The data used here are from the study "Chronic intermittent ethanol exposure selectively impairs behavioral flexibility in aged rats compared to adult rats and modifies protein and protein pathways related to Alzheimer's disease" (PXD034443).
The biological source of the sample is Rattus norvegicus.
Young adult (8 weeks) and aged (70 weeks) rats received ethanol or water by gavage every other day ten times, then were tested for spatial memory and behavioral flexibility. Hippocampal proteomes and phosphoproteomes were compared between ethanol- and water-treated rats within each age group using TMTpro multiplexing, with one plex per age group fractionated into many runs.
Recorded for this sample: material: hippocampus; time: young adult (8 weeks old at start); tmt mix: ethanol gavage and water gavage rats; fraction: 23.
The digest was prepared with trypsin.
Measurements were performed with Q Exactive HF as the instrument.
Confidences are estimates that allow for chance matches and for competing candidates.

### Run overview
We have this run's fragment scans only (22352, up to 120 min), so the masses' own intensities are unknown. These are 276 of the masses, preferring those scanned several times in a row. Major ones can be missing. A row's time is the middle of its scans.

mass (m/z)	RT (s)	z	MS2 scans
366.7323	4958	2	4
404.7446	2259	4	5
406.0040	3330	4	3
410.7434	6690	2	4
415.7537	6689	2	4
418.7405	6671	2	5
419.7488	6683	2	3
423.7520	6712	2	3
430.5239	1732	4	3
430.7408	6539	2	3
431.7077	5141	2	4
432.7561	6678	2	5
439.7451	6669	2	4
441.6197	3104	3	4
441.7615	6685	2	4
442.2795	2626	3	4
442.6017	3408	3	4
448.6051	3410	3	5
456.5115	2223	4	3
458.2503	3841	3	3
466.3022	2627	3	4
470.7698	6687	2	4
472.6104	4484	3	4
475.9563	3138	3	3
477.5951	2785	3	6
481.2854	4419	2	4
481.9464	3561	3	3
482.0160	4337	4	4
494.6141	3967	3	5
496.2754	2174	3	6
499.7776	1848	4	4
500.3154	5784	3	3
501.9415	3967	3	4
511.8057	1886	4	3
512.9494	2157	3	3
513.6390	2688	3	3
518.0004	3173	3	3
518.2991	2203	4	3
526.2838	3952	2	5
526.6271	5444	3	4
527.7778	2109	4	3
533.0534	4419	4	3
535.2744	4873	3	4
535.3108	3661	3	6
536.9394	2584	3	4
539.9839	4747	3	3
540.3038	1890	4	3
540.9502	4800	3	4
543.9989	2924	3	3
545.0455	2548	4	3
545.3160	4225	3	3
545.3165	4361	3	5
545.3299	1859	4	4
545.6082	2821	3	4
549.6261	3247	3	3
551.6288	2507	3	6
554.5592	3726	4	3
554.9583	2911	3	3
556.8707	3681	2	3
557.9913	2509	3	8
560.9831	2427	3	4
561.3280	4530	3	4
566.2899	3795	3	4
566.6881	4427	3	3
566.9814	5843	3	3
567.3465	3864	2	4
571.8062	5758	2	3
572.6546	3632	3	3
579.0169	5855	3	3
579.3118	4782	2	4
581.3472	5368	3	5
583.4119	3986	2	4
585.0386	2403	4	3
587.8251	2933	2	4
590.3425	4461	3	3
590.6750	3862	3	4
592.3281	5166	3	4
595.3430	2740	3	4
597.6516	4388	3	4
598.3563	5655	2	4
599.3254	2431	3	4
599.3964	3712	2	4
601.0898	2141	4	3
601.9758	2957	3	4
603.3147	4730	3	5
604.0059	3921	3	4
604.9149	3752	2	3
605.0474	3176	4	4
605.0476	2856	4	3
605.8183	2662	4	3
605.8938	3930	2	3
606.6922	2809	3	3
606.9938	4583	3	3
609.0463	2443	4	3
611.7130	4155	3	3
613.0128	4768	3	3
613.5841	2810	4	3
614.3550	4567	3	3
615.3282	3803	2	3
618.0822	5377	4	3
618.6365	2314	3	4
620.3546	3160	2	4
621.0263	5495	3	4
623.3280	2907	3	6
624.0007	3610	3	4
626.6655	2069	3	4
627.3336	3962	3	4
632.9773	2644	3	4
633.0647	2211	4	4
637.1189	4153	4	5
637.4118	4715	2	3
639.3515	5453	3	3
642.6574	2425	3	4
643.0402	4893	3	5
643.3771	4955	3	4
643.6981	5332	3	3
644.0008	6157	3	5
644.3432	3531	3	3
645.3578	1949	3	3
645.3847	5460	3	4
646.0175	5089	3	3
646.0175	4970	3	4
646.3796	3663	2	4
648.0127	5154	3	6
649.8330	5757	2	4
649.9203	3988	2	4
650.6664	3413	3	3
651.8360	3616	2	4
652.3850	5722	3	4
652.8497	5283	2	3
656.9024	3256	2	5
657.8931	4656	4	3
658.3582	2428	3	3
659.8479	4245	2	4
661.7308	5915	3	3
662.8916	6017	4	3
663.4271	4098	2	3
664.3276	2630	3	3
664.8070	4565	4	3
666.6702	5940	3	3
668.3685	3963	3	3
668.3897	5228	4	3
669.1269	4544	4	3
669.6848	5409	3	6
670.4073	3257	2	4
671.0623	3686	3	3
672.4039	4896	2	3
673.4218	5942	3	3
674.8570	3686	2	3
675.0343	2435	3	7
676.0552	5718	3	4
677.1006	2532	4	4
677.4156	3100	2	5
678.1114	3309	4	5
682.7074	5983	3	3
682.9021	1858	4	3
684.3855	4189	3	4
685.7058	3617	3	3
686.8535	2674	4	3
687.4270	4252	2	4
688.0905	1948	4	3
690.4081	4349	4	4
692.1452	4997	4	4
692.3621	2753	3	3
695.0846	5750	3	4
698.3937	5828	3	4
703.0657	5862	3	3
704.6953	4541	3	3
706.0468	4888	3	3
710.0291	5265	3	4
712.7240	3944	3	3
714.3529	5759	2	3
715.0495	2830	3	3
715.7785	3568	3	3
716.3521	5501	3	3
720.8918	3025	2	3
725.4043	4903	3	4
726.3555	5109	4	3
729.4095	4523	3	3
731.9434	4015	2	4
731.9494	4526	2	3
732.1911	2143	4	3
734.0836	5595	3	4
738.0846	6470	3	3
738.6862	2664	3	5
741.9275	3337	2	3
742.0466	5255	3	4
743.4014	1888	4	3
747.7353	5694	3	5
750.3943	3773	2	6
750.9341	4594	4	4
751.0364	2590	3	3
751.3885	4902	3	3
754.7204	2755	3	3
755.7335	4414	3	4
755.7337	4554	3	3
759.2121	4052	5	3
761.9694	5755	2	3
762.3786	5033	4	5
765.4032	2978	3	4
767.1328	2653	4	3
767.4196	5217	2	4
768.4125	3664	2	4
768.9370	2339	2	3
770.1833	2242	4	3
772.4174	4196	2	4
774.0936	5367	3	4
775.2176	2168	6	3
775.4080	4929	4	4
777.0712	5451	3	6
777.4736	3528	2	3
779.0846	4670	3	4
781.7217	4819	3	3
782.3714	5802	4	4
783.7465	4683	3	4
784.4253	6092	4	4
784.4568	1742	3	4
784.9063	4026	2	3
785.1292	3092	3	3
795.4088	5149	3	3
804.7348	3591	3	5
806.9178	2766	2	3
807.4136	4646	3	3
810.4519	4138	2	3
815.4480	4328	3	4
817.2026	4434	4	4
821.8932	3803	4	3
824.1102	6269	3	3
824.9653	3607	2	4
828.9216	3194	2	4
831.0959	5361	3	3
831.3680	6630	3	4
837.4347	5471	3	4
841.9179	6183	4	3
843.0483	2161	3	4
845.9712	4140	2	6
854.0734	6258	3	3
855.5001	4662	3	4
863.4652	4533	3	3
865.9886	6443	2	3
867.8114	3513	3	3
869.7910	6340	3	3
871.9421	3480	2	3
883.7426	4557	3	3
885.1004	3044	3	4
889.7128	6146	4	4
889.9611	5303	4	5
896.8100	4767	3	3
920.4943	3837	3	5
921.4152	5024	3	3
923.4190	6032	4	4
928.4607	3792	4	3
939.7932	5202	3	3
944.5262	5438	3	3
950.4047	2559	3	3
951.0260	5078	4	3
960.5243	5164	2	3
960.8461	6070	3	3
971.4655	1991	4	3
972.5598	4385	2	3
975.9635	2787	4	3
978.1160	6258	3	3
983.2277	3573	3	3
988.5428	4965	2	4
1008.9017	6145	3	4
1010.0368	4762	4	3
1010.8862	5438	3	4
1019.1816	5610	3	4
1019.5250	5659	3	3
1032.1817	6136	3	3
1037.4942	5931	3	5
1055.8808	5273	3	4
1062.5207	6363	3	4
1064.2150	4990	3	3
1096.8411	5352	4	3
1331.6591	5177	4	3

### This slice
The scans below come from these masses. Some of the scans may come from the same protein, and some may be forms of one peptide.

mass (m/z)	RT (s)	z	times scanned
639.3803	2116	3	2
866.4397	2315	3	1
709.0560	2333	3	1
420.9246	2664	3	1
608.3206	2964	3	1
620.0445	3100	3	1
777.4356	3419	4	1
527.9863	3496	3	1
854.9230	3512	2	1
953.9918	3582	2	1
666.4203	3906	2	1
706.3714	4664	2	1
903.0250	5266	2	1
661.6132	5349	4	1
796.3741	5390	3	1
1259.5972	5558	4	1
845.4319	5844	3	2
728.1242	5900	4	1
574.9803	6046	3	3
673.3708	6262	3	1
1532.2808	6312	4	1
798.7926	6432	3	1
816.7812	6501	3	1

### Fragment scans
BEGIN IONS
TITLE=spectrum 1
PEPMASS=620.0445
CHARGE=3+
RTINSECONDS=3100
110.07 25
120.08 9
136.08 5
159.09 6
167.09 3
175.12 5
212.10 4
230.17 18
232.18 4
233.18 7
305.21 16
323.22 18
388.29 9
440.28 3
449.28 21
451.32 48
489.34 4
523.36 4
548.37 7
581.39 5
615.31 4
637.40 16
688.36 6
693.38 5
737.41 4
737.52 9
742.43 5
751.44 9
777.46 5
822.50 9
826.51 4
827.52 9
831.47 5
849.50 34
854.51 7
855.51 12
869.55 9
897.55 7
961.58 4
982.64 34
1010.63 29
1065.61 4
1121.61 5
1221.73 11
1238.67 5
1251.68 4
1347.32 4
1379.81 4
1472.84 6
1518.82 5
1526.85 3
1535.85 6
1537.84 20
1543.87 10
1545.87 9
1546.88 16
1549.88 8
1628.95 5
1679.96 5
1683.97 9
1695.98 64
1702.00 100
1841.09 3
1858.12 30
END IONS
Assignments: 451.32 y1 | 637.40 y2 | 751.44 y3 | 961.58 y5 | 1121.61 y6 | 737.52 b1 | 897.55 b2 | 449.28 b2++ | 1010.63 b3 | 1221.73 b5 | 831.47 y4-NH3 | 869.55 a2 | 982.64 a3 | 1858.12 precursor | 159.09 immonium W | 305.21 whole tag
Candidate peptides:
#1 (tmtpro)-K(tmtpro)C(cam)IPNWK(tmtpro) (confident)

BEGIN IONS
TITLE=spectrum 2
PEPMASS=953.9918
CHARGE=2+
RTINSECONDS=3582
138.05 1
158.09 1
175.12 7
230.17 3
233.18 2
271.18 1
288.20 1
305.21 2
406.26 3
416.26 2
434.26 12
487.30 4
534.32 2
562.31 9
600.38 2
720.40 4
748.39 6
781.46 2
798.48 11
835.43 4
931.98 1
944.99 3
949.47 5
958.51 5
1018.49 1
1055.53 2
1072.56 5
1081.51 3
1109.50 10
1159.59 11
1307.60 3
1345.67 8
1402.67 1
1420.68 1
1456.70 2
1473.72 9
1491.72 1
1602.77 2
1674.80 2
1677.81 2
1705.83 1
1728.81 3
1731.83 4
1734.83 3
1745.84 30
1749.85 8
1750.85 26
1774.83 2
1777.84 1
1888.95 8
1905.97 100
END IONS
Assignments: 175.12 y1 | 288.20 y2 | 416.26 y3 | 487.30 y4 | 600.38 y5 | 798.48 y7 | 958.51 y8 | 1072.56 y9 | 1159.59 y10 | 1345.67 y11 | 1473.72 y12 | 434.26 b1 | 562.31 b2 | 748.39 b3 | 835.43 b4 | 949.47 b5 | 1109.50 b6 | 1307.60 b8 | 1420.68 b9 | 1491.72 b10 | 158.09 y1-NH3 | 271.18 y2-NH3 | 781.46 y7-NH3 | 1055.53 y9-NH3 | 1456.70 y12-NH3 | 1402.67 b9-H2O | 406.26 a1 | 534.32 a2 | 720.40 a3 | 1081.51 a6 | 944.99 precursor-H2O++ | 305.21 whole tag
Candidate peptides:
#1 (tmtpro)-EQWSNC(cam)PTIAQIR (confident)

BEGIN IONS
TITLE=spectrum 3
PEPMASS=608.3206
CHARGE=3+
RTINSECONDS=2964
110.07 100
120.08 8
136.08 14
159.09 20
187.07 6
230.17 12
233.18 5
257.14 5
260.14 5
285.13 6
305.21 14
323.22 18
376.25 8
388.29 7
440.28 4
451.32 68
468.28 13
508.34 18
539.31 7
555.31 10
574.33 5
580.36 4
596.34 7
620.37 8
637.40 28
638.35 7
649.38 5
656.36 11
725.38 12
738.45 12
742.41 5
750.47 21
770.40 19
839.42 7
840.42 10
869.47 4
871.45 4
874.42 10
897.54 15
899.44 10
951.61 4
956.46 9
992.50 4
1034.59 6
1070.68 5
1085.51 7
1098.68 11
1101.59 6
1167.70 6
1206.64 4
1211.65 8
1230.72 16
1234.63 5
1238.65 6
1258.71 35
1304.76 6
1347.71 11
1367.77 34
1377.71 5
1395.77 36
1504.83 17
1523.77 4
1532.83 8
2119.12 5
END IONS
Assignments: 451.32 y1 | 637.40 y2 | 738.45 y3 | 468.28 b1 | 555.31 b2 | 656.36 b3 | 770.40 b4 | 899.44 b5 | 956.46 b6 | 1085.51 b7 | 620.37 y2-NH3 | 638.35 b3-H2O | 440.28 a1 | 742.41 a4 | 871.45 a5 | 136.08 immonium Y | 159.09 immonium W | 305.21 whole tag
Candidate peptides:
#1 (tmtpro)-YSTNEGETWK(tmtpro) (confident)

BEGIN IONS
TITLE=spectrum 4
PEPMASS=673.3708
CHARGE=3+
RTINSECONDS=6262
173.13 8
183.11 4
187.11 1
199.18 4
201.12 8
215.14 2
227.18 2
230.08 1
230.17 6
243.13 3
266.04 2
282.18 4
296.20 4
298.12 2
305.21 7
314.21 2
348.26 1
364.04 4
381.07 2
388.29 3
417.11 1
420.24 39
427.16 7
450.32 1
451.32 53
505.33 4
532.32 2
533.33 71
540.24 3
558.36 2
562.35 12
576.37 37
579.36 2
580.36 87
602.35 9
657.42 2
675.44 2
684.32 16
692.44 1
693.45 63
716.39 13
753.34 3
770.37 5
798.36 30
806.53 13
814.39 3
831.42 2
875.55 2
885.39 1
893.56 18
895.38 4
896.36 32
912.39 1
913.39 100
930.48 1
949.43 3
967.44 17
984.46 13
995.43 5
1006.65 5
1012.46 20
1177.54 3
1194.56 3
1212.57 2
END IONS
Assignments: 451.32 y1 | 580.36 y2 | 693.45 y3 | 806.53 y4 | 893.56 y5 | 1006.65 y6 | 420.24 b1 | 533.33 b2 | 684.32 b3 | 798.36 b4 | 913.39 b5 | 1012.46 b6 | 1212.57 b8 | 562.35 y2-H2O | 675.44 y3-H2O | 875.55 y5-H2O | 895.38 b5-H2O | 896.36 b5-NH3 | 995.43 b6-NH3 | 1194.56 b8-H2O | 505.33 a2 | 770.37 a4 | 885.39 a5 | 984.46 a6 | 173.13 int LS-CO | 183.11 int LS-H2O | 199.18 int LL-CO | 201.12 int LS | 215.14 int LE-CO | 227.18 int LL | 230.08 int ND | 243.13 int LE | 266.04 int C(triox)N | 296.20 int LSL-H2O | 314.21 int LSL | 381.07 int C(triox)ND | 305.21 whole tag
Candidate peptides:
#1 (tmtpro)-DIC(triox)NDVLSLLEK(tmtpro) (fairly confident)

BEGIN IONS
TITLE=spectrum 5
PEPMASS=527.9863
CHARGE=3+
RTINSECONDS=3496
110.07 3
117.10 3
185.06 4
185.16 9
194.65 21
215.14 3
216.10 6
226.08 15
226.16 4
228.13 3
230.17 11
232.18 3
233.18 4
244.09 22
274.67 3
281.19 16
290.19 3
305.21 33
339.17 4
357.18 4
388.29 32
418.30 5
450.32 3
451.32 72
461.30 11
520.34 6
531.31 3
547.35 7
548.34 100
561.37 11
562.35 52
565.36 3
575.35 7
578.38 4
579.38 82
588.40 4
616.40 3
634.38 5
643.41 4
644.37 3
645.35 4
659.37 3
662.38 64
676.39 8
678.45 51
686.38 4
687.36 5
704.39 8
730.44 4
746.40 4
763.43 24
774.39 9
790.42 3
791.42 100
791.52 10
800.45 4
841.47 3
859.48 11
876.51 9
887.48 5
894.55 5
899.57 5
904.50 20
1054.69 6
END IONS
Assignments: 451.32 y1 | 226.16 y1++ | 579.38 y2 | 290.19 y2++ | 678.45 y3 | 548.34 b2 | 274.67 b2++ | 662.38 b3 | 791.42 b4 | 904.50 b5 | 561.37 y2-H2O | 562.35 y2-NH3 | 531.31 b2-NH3 | 644.37 b3-H2O | 645.35 b3-NH3 | 774.39 b4-NH3 | 887.48 b5-NH3 | 520.34 a2 | 634.38 a3 | 763.43 a4 | 876.51 a5 | 216.10 int NE-CO | 226.08 int NE-H2O | 228.13 int VQ | 244.09 int NE | 339.17 int NEL-H2O | 357.18 int NEL | 547.35 int K(tmtpro)N | 676.39 int K(tmtpro)NE | 305.21 whole tag
Candidate peptides:
#1 DK(tmtpro)NELVQK(tmtpro) (confident)

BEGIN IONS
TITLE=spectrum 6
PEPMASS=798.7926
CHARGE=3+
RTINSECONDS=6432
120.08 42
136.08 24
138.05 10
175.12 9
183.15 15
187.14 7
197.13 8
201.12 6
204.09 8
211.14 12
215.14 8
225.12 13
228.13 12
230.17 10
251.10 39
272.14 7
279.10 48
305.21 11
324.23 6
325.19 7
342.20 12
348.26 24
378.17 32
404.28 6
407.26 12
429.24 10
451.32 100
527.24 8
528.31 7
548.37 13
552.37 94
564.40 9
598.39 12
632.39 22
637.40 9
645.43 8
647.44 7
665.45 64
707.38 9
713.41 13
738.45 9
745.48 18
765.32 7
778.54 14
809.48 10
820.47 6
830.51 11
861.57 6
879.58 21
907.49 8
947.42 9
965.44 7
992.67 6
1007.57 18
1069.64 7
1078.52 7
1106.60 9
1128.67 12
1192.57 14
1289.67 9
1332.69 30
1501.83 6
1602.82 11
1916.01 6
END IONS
Assignments: 451.32 y1 | 552.37 y2 | 665.45 y3 | 778.54 y4 | 879.58 y5 | 992.67 y6 | 279.10 b2 | 378.17 b3 | 765.32 b6 | 965.44 b8 | 1078.52 b9 | 1192.57 b10 | 647.44 y3-H2O | 324.23 y3-H2O++ | 861.57 y5-H2O | 947.42 b8-H2O | 251.10 a2 | 183.15 int PL-CO | 187.14 int LT-CO | 197.13 int LT-H2O | 201.12 int SI | 211.14 int PL | 215.14 int LT | 228.13 int LN | 325.19 int LNP | 136.08 immonium Y | 305.21 whole tag
Candidate peptides:
#1 DYVLNC(cam)SILNPLLTLLTK(tmtpro) (confident)

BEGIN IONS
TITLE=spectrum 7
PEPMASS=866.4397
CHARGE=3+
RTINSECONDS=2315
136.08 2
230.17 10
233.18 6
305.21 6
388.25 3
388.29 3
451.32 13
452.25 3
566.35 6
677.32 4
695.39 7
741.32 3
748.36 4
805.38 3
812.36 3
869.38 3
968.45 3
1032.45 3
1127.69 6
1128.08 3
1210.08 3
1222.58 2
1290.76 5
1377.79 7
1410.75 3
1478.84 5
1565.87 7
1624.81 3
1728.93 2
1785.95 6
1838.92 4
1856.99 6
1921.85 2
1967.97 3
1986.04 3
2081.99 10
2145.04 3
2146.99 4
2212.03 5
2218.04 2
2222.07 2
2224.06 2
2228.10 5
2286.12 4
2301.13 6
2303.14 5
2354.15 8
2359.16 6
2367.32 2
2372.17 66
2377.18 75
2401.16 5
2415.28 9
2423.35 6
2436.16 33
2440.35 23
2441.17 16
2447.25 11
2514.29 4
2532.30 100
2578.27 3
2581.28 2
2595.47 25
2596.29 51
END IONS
Assignments: 451.32 y1 | 566.35 y2 | 695.39 y3 | 1127.69 y4 | 1290.76 y5 | 1377.79 y6 | 1478.84 y7 | 1565.87 y8 | 1728.93 y9 | 1785.95 y10 | 1856.99 y11 | 1986.04 y12 | 452.25 b1 | 741.32 b3 | 812.36 b4 | 869.38 b5 | 1032.45 b6 | 2146.99 b13 | 677.32 b3-CH4SO | 748.36 b4-CH4SO | 805.38 b5-CH4SO | 968.45 b6-CH4SO | 1838.92 b11-CH4SO | 1967.97 b12-CH4SO | 136.08 immonium Y | 305.21 whole tag
Candidate peptides:
#1 (tmtpro)-M(ox)C(cam)EAGYSTSYK(tmtpro)EDK(tmtpro) (fairly confident)

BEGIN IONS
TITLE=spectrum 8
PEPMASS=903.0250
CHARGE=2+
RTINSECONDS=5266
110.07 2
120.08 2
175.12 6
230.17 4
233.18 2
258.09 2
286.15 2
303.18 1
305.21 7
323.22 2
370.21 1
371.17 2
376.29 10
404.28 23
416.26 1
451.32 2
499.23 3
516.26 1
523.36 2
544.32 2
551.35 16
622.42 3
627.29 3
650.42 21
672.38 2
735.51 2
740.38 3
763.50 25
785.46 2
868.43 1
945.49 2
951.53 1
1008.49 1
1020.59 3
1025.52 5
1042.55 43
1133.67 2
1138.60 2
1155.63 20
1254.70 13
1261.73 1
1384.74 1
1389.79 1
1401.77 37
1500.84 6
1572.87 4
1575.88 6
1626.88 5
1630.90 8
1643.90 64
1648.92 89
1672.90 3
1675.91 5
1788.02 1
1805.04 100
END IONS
Assignments: 175.12 y1 | 303.18 y2 | 416.26 y3 | 544.32 y4 | 672.38 y5 | 785.46 y6 | 945.49 y7 | 1042.55 y8 | 1155.63 y9 | 1254.70 y10 | 1401.77 y11 | 404.28 b1 | 551.35 b2 | 650.42 b3 | 763.50 b4 | 1020.59 b6 | 1133.67 b7 | 1261.73 b8 | 1389.79 b9 | 286.15 y2-NH3 | 1025.52 y8-NH3 | 1138.60 y9-NH3 | 1384.74 y11-NH3 | 376.29 a1 | 523.36 a2 | 622.42 a3 | 735.51 a4 | 1805.04 precursor | 258.09 int PC(cam) | 370.21 int IQQ | 371.17 int LPC(cam) | 499.23 int PC(cam)IQ | 627.29 int PC(cam)IQQ | 740.38 int PC(cam)IQQI | 120.08 immonium F | 305.21 whole tag
Candidate peptides:
#1 (tmtpro)-VFVLPC(cam)IQQIQR (confident)

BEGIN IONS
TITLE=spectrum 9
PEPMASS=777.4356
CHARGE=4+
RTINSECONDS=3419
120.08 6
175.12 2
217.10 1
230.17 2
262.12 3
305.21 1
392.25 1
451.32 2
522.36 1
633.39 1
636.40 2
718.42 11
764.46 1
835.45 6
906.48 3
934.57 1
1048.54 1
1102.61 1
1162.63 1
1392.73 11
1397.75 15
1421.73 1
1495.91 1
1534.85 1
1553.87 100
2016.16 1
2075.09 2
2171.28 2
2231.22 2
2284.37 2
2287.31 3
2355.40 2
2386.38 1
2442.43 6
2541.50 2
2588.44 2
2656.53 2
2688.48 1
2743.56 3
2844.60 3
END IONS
Assignments: 451.32 y1 | 522.36 y2 | 636.40 y3 | 764.46 y4 | 934.57 y6 | 1495.91 y8 | 262.12 b2 | 1553.87 precursor++ | 120.08 immonium F | 305.21 whole tag
Candidate peptides:
#1 FNTSDVSAIEK(tmtpro)DK(tmtpro)EGIQNAK(tmtpro) (fairly confident)

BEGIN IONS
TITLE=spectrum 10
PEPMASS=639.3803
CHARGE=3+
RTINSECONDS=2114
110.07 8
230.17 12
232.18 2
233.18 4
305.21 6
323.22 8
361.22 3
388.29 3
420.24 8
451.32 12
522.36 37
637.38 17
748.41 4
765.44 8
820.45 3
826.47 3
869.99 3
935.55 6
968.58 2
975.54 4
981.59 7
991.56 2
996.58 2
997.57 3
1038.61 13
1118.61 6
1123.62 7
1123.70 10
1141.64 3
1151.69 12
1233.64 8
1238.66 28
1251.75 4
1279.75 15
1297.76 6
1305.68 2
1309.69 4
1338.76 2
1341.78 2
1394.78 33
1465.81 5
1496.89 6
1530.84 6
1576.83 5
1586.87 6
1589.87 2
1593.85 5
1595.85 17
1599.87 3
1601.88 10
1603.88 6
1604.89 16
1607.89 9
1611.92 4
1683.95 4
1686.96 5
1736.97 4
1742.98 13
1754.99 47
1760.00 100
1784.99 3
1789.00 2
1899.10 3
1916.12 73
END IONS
Assignments: 451.32 y1 | 522.36 y2 | 637.38 y3 | 765.44 y4 | 935.55 y6 | 1496.89 y8 | 420.24 b1 | 981.59 b3 | 1038.61 b4 | 1151.69 b5 | 1279.75 b6 | 1394.78 b7 | 1465.81 b8 | 748.41 y4-NH3 | 1123.70 a5 | 1251.75 a6 | 1916.12 precursor | 305.21 whole tag
Candidate peptides:
#1 (tmtpro)-DK(tmtpro)EGIQN(deam)AK(tmtpro) (confident)

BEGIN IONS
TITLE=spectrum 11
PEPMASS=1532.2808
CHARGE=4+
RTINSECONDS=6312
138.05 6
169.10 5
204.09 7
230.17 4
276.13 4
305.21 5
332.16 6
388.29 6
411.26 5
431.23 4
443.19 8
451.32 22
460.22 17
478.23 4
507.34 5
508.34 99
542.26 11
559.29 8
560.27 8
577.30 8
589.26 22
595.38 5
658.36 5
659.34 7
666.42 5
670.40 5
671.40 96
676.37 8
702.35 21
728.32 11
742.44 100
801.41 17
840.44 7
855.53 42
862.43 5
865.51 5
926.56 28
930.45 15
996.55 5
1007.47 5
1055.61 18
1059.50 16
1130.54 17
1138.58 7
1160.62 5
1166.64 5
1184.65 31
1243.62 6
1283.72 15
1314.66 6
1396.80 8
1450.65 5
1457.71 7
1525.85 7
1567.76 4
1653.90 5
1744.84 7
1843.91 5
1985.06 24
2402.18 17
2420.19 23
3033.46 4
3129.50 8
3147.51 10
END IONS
Assignments: none made
Candidate peptides: unknown

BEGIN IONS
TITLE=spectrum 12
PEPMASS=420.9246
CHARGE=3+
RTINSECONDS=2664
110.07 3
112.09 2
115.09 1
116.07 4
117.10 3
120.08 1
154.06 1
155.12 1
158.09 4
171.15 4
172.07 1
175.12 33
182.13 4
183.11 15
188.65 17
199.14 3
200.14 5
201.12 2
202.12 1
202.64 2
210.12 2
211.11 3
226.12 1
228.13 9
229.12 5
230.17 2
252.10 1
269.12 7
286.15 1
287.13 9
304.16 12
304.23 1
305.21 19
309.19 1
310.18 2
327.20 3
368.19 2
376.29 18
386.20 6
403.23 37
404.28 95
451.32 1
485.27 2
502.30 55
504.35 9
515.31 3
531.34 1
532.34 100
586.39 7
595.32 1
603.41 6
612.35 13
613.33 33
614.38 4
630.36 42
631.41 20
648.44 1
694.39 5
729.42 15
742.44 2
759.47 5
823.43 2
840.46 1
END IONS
Assignments: 175.12 y1 | 304.16 y2 | 403.23 y3 | 202.12 y3++ | 502.30 y4 | 630.36 y5 | 729.42 y6 | 404.28 b1 | 532.34 b2 | 631.41 b3 | 759.47 b4 | 158.09 y1-NH3 | 286.15 y2-H2O | 287.13 y2-NH3 | 386.20 y3-NH3 | 485.27 y4-NH3 | 612.35 y5-H2O | 613.33 y5-NH3 | 840.46 y7-NH3 | 515.31 b2-NH3 | 614.38 b3-NH3 | 742.44 b4-NH3 | 376.29 a1 | 504.35 a2 | 603.41 a3 | 171.15 int VV-CO | 199.14 int VV | 200.14 int QV-CO | 201.12 int VE-CO | 211.11 int VE-H2O | 228.13 int QV | 229.12 int VE | 327.20 int VQV | 112.09 immonium R-NH3 | 305.21 whole tag
Candidate peptides:
#1 (tmtpro)-VQVQVVER (confident)

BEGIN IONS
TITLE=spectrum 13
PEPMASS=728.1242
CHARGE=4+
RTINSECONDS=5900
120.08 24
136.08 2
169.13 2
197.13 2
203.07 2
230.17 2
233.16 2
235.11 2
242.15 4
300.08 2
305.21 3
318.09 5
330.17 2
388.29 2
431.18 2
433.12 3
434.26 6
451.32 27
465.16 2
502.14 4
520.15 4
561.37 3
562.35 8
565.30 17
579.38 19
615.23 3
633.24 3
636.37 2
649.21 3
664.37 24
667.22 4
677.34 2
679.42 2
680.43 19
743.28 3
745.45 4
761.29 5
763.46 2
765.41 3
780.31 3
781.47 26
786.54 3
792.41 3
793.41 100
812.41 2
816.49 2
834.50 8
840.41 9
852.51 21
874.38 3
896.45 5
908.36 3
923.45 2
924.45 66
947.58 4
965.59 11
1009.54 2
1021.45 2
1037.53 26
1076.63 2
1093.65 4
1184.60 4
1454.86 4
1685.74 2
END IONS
Assignments: 451.32 y1 | 579.38 y2 | 680.43 y3 | 781.47 y4 | 852.51 y5 | 965.59 y6 | 1093.65 y7 | 434.26 b1 | 565.30 b2 | 664.37 b3 | 793.41 b4 | 924.45 b5 | 1037.53 b6 | 1184.60 b7 | 561.37 y2-H2O | 562.35 y2-NH3 | 763.46 y4-H2O | 834.50 y5-H2O | 947.58 y6-H2O | 1076.63 y7-NH3 | 1685.74 b12-H2O | 636.37 a3 | 765.41 a4 | 896.45 a5 | 1009.54 a6 | 203.07 int SD | 235.11 int FS | 242.15 int LQ | 300.08 int SDD-H2O | 318.09 int SDD | 431.18 int DSDL | 433.12 int DDSD | 465.16 int FSDD | 120.08 immonium F | 305.21 whole tag
Candidate peptides:
#1 (tmtpro)-EMVEMLFSDDSDLQLATTQK(tmtpro) (confident)

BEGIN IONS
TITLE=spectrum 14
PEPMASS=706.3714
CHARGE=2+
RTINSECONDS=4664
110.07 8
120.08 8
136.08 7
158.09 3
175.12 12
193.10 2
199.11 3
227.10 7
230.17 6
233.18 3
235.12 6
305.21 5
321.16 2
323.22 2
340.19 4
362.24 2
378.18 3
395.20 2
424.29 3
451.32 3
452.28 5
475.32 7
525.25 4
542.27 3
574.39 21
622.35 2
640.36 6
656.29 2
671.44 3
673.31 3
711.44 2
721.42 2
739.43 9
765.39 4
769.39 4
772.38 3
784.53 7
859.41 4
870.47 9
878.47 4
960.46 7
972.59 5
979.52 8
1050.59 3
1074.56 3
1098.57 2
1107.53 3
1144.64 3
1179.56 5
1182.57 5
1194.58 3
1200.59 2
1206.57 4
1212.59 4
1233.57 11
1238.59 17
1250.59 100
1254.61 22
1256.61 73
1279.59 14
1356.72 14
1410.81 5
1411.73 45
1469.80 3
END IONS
Assignments: 175.12 y1 | 395.20 y3 | 542.27 y4 | 673.31 y5 | 772.38 y6 | 859.41 y7 | 960.46 y8 | 452.28 b1 | 640.36 b3 | 739.43 b4 | 870.47 b5 | 1074.56 b7 | 158.09 y1-NH3 | 321.16 y2-NH3 | 378.18 y3-NH3 | 525.25 y4-NH3 | 656.29 y5-NH3 | 622.35 b3-H2O | 721.42 b4-H2O | 424.29 a1 | 711.44 a4 | 1411.73 precursor | 120.08 immonium F | 136.08 immonium Y | 305.21 whole tag
Candidate peptides:
#1 (tmtpro)-FTSVMFGYR (confident)

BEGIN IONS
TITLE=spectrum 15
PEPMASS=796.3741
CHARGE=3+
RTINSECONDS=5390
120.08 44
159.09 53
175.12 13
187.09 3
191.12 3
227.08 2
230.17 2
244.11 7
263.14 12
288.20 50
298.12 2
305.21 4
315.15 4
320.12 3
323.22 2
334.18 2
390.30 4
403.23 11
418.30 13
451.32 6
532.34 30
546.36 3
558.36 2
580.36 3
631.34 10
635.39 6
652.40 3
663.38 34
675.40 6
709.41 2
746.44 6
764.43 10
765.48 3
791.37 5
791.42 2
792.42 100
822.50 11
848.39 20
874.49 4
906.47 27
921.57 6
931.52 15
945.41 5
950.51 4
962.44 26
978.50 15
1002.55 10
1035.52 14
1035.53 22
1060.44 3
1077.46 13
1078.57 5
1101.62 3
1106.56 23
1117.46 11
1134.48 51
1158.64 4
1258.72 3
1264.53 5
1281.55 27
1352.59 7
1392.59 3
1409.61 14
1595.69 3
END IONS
Assignments: 175.12 y1 | 288.20 y2 | 403.23 y3 | 631.34 y5 | 791.37 y6 | 848.39 y7 | 962.44 y8 | 1077.46 y9 | 1134.48 y10 | 1281.55 y11 | 1352.59 y12 | 1409.61 y13 | 1595.69 y14 | 418.30 b1 | 532.34 b2 | 663.38 b3 | 792.42 b4 | 978.50 b5 | 1035.53 b6 | 1106.56 b7 | 945.41 y8-NH3 | 1060.44 y9-NH3 | 1117.46 y10-NH3 | 1264.53 y11-NH3 | 1392.59 y13-NH3 | 390.30 a1 | 635.39 a3 | 764.43 a4 | 950.51 a5 | 1078.57 a7 | 244.11 int WG | 315.15 int WGA | 320.12 int FGD | 120.08 immonium F | 159.09 immonium W | 305.21 whole tag
Candidate peptides:
#1 (tmtpro)-INMEWGAFGDNGC(cam)LDDIR (confident)

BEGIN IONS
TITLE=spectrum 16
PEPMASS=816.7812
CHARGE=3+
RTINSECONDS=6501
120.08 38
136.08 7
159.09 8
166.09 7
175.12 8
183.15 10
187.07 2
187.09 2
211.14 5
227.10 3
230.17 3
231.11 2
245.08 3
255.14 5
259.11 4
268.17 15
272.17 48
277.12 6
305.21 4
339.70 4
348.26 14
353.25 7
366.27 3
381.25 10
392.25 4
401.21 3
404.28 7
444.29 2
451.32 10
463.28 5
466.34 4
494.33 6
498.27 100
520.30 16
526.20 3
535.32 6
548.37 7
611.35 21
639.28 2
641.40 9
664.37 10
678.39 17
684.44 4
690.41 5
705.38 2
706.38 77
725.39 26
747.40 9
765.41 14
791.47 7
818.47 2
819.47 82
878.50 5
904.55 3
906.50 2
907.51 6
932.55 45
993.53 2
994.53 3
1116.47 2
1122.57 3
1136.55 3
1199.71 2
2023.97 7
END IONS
Assignments: 175.12 y1 | 272.17 y2 | 401.21 y3 | 498.27 y4 | 611.35 y5 | 725.39 y6 | 993.53 y17++ | 392.25 b1 | 463.28 b2 | 520.30 b3 | 706.38 b4 | 819.47 b5 | 932.55 b6 | 1199.71 b9 | 255.14 y2-NH3 | 678.39 a4 | 791.47 a5 | 904.55 a6 | 183.15 int IP-CO | 211.14 int IP | 227.10 int PE | 268.17 int PIG | 381.25 int IPIG | 494.33 int PIGLL | 526.20 int LFC(triox)N | 641.40 int PIGLLF | 120.08 immonium F | 159.09 immonium W | 305.21 whole tag
Candidate peptides:
#1 (tmtpro)-SAGWIIPIGLLFC(triox)NLPEPR (fairly confident)

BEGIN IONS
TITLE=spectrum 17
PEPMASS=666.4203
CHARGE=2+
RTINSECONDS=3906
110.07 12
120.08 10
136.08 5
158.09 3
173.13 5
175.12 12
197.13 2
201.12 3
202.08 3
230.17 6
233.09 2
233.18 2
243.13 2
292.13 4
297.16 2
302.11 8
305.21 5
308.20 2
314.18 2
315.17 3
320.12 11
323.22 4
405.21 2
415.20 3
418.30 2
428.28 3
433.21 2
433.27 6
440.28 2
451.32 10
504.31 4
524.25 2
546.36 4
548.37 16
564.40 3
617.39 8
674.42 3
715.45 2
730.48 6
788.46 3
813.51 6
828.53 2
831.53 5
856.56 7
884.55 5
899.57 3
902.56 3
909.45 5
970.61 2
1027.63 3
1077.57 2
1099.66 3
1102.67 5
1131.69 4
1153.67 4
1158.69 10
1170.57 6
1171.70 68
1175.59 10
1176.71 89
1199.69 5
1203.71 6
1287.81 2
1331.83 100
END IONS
Assignments: 175.12 y1 | 715.45 y7 | 828.53 y8 | 899.57 y9 | 970.61 y10 | 433.27 b2 | 504.31 b3 | 617.39 b4 | 730.48 b5 | 831.53 b6 | 902.56 b7 | 158.09 y1-NH3 | 314.18 y3-NH3 | 813.51 b6-H2O | 884.55 b7-H2O | 1331.83 precursor | 305.21 whole tag
Candidate peptides:
#1 (tmtpro)-GAALITAVGVR (fairly confident)

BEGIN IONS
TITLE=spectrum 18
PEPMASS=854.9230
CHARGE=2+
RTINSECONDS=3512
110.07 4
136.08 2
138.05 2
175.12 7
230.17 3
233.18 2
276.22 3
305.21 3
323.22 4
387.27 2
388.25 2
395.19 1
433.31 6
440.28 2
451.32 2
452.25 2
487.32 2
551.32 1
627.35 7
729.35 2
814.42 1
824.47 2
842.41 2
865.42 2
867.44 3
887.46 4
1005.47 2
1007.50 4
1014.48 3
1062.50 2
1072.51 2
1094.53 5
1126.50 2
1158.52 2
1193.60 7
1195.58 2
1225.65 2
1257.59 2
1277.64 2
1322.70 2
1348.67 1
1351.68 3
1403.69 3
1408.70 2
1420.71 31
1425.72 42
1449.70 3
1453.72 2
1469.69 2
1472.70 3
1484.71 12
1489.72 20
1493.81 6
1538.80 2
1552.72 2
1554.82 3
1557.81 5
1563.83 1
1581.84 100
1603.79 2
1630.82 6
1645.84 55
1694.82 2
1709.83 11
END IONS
Assignments: 175.12 y1 | 387.27 y3 | 867.44 y7 | 1014.48 y8 | 1158.52 y10 | 1257.59 y11 | 452.25 b1 | 551.32 b2 | 842.41 b5 | 1005.47 b6 | 1007.50 y9-CH4SO | 1094.53 y10-CH4SO | 1193.60 y11-CH4SO | 487.32 b2-CH4SO | 1072.51 b7-CH4SO | 136.08 immonium Y | 305.21 whole tag
Candidate peptides:
#1 (tmtpro)-M(ox)VSGM(ox)YMGELVR (fairly confident)

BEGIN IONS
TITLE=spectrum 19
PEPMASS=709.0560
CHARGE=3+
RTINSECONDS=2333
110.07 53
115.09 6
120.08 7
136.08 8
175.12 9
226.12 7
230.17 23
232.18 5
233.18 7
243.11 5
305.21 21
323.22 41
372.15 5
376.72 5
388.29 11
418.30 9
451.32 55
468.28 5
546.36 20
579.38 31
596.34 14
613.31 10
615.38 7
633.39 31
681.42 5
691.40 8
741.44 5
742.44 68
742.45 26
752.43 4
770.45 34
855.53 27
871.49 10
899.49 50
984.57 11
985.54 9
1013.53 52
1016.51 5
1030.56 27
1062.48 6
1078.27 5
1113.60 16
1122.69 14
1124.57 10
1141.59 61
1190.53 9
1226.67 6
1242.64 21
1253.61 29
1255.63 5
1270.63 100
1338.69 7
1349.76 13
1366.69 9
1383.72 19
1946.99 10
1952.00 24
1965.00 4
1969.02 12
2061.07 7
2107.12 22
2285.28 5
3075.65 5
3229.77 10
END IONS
Assignments: 451.32 y1 | 579.38 y2 | 742.44 y3 | 855.53 y4 | 984.57 y5 | 1226.67 y7 | 418.30 b1 | 546.36 b2 | 633.39 b3 | 770.45 b4 | 899.49 b5 | 1013.53 b6 | 1141.59 b7 | 1270.63 b8 | 1383.72 b9 | 1338.69 y8-NH3 | 615.38 b3-H2O | 752.43 b4-H2O | 376.72 b4-H2O++ | 1124.57 b7-NH3 | 1253.61 b8-NH3 | 1366.69 b9-NH3 | 742.45 a4 | 871.49 a5 | 985.54 a6 | 1113.60 a7 | 1242.64 a8 | 243.11 int NQ | 372.15 int ENQ | 110.07 immonium H | 136.08 immonium Y | 305.21 whole tag
Candidate peptides:
#1 (tmtpro)-LQSHENQEIYQK(tmtpro) (confident)

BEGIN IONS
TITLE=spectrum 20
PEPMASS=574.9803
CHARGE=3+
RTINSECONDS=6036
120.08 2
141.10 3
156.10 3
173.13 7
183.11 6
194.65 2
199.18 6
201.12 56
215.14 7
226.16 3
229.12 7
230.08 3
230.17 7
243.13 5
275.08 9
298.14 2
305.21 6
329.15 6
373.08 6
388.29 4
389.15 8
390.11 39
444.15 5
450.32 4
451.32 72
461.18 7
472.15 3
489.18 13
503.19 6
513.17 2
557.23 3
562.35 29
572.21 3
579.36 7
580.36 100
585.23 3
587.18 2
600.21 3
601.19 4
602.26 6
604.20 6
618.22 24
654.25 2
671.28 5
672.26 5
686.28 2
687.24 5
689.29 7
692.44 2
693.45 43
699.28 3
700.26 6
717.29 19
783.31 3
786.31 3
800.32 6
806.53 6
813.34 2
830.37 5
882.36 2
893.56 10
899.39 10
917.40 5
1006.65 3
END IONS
Relative to scan 4, this peptide measures about 295.17 Da lighter. Shared peaks include that scan's y1, y2, y3, y4, y5 and y6. Moved by the same mass: that scan's b3 to 389.15, b4 to 503.19, b5 to 618.22, b6 to 717.29, b8 to 917.40.
Assignments: 451.32 y1 | 226.16 y1++ | 580.36 y2 | 693.45 y3 | 806.53 y4 | 893.56 y5 | 1006.65 y6 | 229.12 b2 | 389.15 b3 | 503.19 b4 | 618.22 b5 | 717.29 b6 | 830.37 b7 | 917.40 b8 | 562.35 y2-H2O | 600.21 b5-H2O | 601.19 b5-NH3 | 699.28 b6-H2O | 700.26 b6-NH3 | 813.34 b7-NH3 | 899.39 b8-H2O | 201.12 a2 | 689.29 a6 | 215.14 int LE-CO | 230.08 int ND | 243.13 int LE | 275.08 int C(cam)N | 329.15 int NDV | 390.11 int C(cam)ND | 489.18 int C(cam)NDV | 305.21 whole tag
Candidate peptides:
#1 DIC(cam)NDVLSLLEK(tmtpro) (confident)

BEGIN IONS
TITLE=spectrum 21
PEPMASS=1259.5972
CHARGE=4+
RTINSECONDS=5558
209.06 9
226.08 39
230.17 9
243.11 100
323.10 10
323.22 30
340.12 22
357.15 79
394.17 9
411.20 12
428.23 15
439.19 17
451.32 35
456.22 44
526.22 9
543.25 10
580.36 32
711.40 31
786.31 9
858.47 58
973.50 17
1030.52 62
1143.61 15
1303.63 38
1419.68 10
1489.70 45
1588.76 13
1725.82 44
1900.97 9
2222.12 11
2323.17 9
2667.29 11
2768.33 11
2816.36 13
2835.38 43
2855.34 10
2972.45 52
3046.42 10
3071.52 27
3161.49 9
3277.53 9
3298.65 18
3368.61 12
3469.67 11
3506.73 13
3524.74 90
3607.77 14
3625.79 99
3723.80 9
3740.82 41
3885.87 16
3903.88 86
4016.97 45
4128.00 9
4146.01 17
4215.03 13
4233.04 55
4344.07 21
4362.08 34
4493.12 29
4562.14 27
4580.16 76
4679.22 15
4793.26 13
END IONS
Assignments: 451.32 y1 | 580.36 y2 | 711.40 y3 | 858.47 y4 | 973.50 y5 | 1030.52 y6 | 1143.61 y7 | 1303.63 y8 | 1489.70 y10 | 1588.76 y11 | 1725.82 y12 | 1419.68 b10-NH3
Candidate peptides:
#1 (tmtpro)-NQNVSMESEIYDTPENIVHGSGTQLFDHVADC(cam)LGDFMEK(tmtpro) (fairly confident)

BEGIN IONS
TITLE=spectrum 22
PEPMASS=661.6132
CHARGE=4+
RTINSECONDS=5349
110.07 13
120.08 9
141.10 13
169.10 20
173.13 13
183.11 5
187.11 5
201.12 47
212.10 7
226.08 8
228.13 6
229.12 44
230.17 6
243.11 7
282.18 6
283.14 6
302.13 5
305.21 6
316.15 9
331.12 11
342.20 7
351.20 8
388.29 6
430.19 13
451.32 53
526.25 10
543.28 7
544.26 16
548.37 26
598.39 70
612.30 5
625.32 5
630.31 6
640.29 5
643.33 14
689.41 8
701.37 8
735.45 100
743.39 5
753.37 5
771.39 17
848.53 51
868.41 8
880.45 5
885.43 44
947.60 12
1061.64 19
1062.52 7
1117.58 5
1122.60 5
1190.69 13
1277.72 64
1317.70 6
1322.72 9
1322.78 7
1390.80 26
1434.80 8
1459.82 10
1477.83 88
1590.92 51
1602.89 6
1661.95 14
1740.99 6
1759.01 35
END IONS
Assignments: 451.32 y1 | 598.39 y2 | 735.45 y3 | 848.53 y4 | 947.60 y5 | 1061.64 y6 | 1190.69 y7 | 1277.72 y8 | 1390.80 y9 | 1477.83 y10 | 1590.92 y11 | 1661.95 y12 | 1759.01 y13 | 229.12 b2 | 342.20 b3 | 544.26 b5 | 643.33 b6 | 771.39 b7 | 885.43 b8 | 1459.82 y10-H2O | 1740.99 y13-H2O | 526.25 b5-H2O | 625.32 b6-H2O | 753.37 b7-H2O | 868.41 b8-NH3 | 201.12 a2 | 743.39 a7 | 141.10 int PA-CO | 169.10 int PA | 212.10 int NP | 228.13 int VQ | 243.11 int QN | 282.18 int PAI | 283.14 int NPA | 302.13 int SDV | 316.15 int LSD | 331.12 int SEN | 430.19 int SDVQ | 110.07 immonium H | 120.08 immonium F | 305.21 whole tag
Candidate peptides:
#1 VELSDVQNPAISISENVLHFK(tmtpro) (confident)

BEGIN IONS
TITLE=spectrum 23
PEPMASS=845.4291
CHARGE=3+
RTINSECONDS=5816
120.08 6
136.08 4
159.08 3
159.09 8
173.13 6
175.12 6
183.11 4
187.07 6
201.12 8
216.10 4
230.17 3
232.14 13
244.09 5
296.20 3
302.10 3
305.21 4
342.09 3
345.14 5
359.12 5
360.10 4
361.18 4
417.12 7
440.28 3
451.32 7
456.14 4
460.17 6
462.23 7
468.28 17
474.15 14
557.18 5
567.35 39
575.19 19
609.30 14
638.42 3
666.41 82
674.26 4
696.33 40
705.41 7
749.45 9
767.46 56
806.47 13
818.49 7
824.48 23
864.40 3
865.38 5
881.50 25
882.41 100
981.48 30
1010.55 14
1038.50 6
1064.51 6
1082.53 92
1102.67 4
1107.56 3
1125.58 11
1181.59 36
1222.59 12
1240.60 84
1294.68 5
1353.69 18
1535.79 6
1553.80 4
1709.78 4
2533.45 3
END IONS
Assignments: 175.12 y1 | 232.14 y2 | 361.18 y3 | 462.23 y4 | 609.30 y5 | 696.33 y6 | 882.41 y7 | 981.48 y8 | 1082.53 y9 | 1181.59 y10 | 1294.68 y11 | 468.28 b1 | 567.35 b2 | 666.41 b3 | 767.46 b4 | 824.48 b5 | 881.50 b6 | 1010.55 b7 | 1125.58 b8 | 1240.60 b9 | 1353.69 b10 | 1553.80 b12 | 864.40 y7-H2O | 865.38 y7-NH3 | 1064.51 y9-H2O | 749.45 b4-H2O | 806.47 b5-H2O | 1107.56 b8-H2O | 1222.59 b9-H2O | 1535.79 b12-H2O | 440.28 a1 | 638.42 a3 | 159.08 int TG | 173.13 int VT-CO | 183.11 int VT-H2O | 187.07 int GE | 201.12 int VT | 216.10 int TGG | 244.09 int GGE | 302.10 int GED | 342.09 int EDD-H2O | 345.14 int TGGE | 359.12 int GGED | 360.10 int EDD | 417.12 int GEDD | 120.08 immonium F | 136.08 immonium Y | 159.09 immonium W | 305.21 whole tag
Candidate peptides:
#1 (tmtpro)-YVVTGGEDDLVTVWSFTEGR (confident)

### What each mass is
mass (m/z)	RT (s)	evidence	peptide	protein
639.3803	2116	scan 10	(tmtpro)-DK(tmtpro)EGIQN(deam)AK(tmtpro)	Hk1
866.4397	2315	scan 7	(tmtpro)-M(ox)C(cam)EAGYSTSYK(tmtpro)EDK(tmtpro)	Ctsb
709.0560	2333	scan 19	(tmtpro)-LQSHENQEIYQK(tmtpro)	Kpna6 (or a close relative)
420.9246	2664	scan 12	(tmtpro)-VQVQVVER	Flot1
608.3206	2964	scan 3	(tmtpro)-YSTNEGETWK(tmtpro)	Sorl1
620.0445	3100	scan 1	(tmtpro)-K(tmtpro)C(cam)IPNWK(tmtpro)	Sorl1
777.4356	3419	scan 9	FNTSDVSAIEK(tmtpro)DK(tmtpro)EGIQNAK(tmtpro)	Hk1
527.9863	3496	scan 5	DK(tmtpro)NELVQK(tmtpro)	Ywhaz
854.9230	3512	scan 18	(tmtpro)-M(ox)VSGM(ox)YMGELVR	Hk1
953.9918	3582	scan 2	(tmtpro)-EQWSNC(cam)PTIAQIR	Ctsb
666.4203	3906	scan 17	(tmtpro)-GAALITAVGVR	Hk1
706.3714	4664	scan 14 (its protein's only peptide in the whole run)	(tmtpro)-FTSVMFGYR	Abhd3 (rests on one peptide)
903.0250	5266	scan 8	(tmtpro)-VFVLPC(cam)IQQIQR	Flot1
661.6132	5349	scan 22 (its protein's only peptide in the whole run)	VELSDVQNPAISISENVLHFK(tmtpro)	Hacd3 (rests on one peptide)
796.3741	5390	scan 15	(tmtpro)-INMEWGAFGDNGC(cam)LDDIR	Hk1
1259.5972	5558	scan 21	(tmtpro)-NQNVSMESEIYDTPENIVHGSGTQLFDHVADC(cam)LGDFMEK(tmtpro)	Hk1
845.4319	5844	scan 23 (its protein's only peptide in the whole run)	(tmtpro)-YVVTGGEDDLVTVWSFTEGR	Dmwd (rests on one peptide)
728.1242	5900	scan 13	(tmtpro)-EMVEMLFSDDSDLQLATTQK(tmtpro)	Kpna6
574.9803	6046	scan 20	DIC(cam)NDVLSLLEK(tmtpro)	Ywhaz
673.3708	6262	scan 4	(tmtpro)-DIC(triox)NDVLSLLEK(tmtpro)	Ywhaz
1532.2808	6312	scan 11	unknown	-
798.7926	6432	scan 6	DYVLNC(cam)SILNPLLTLLTK(tmtpro)	Kpna6
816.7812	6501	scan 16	(tmtpro)-SAGWIIPIGLLFC(triox)NLPEPR	Tf

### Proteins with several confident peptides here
- Scans 1 and 3: 2 peptides of Sortilin-related receptor (Sorl1, P0DSP1). These scans cover residues 563-572 and 1483-1489 of its 2215 residues.
- Scans 2 and 7: 2 peptides of Cathepsin B (Ctsb, P00787). These scans cover residues 88-100 and 210-223 of its 339 residues.
- Scans 4, 5 and 20: 2 peptides of 14-3-3 protein zeta/delta (Ywhaz, P63102). These scans cover residues 2-9 and 92-103 of its 245 residues.
- Scans 6, 13 and 19: 3 peptides of Importin subunit alpha (Kpna6, Q3KR98). These scans cover residues 89-108, 208-225 and 487-498 of its 541 residues. 1 of the peptides could also come from a close relative.
- Scans 8 and 12: 2 peptides of Flotillin-1 (Flot1, Q9Z1E1). These scans cover residues 29-40 and 254-261 of its 428 residues.
- Scans 9, 10, 15, 17, 18 and 21: 6 peptides of Hexokinase-1 (Hk1, P05708). These scans cover residues 102-140, 296-307, 334-353, 705-722 and 900-910 of its 918 residues.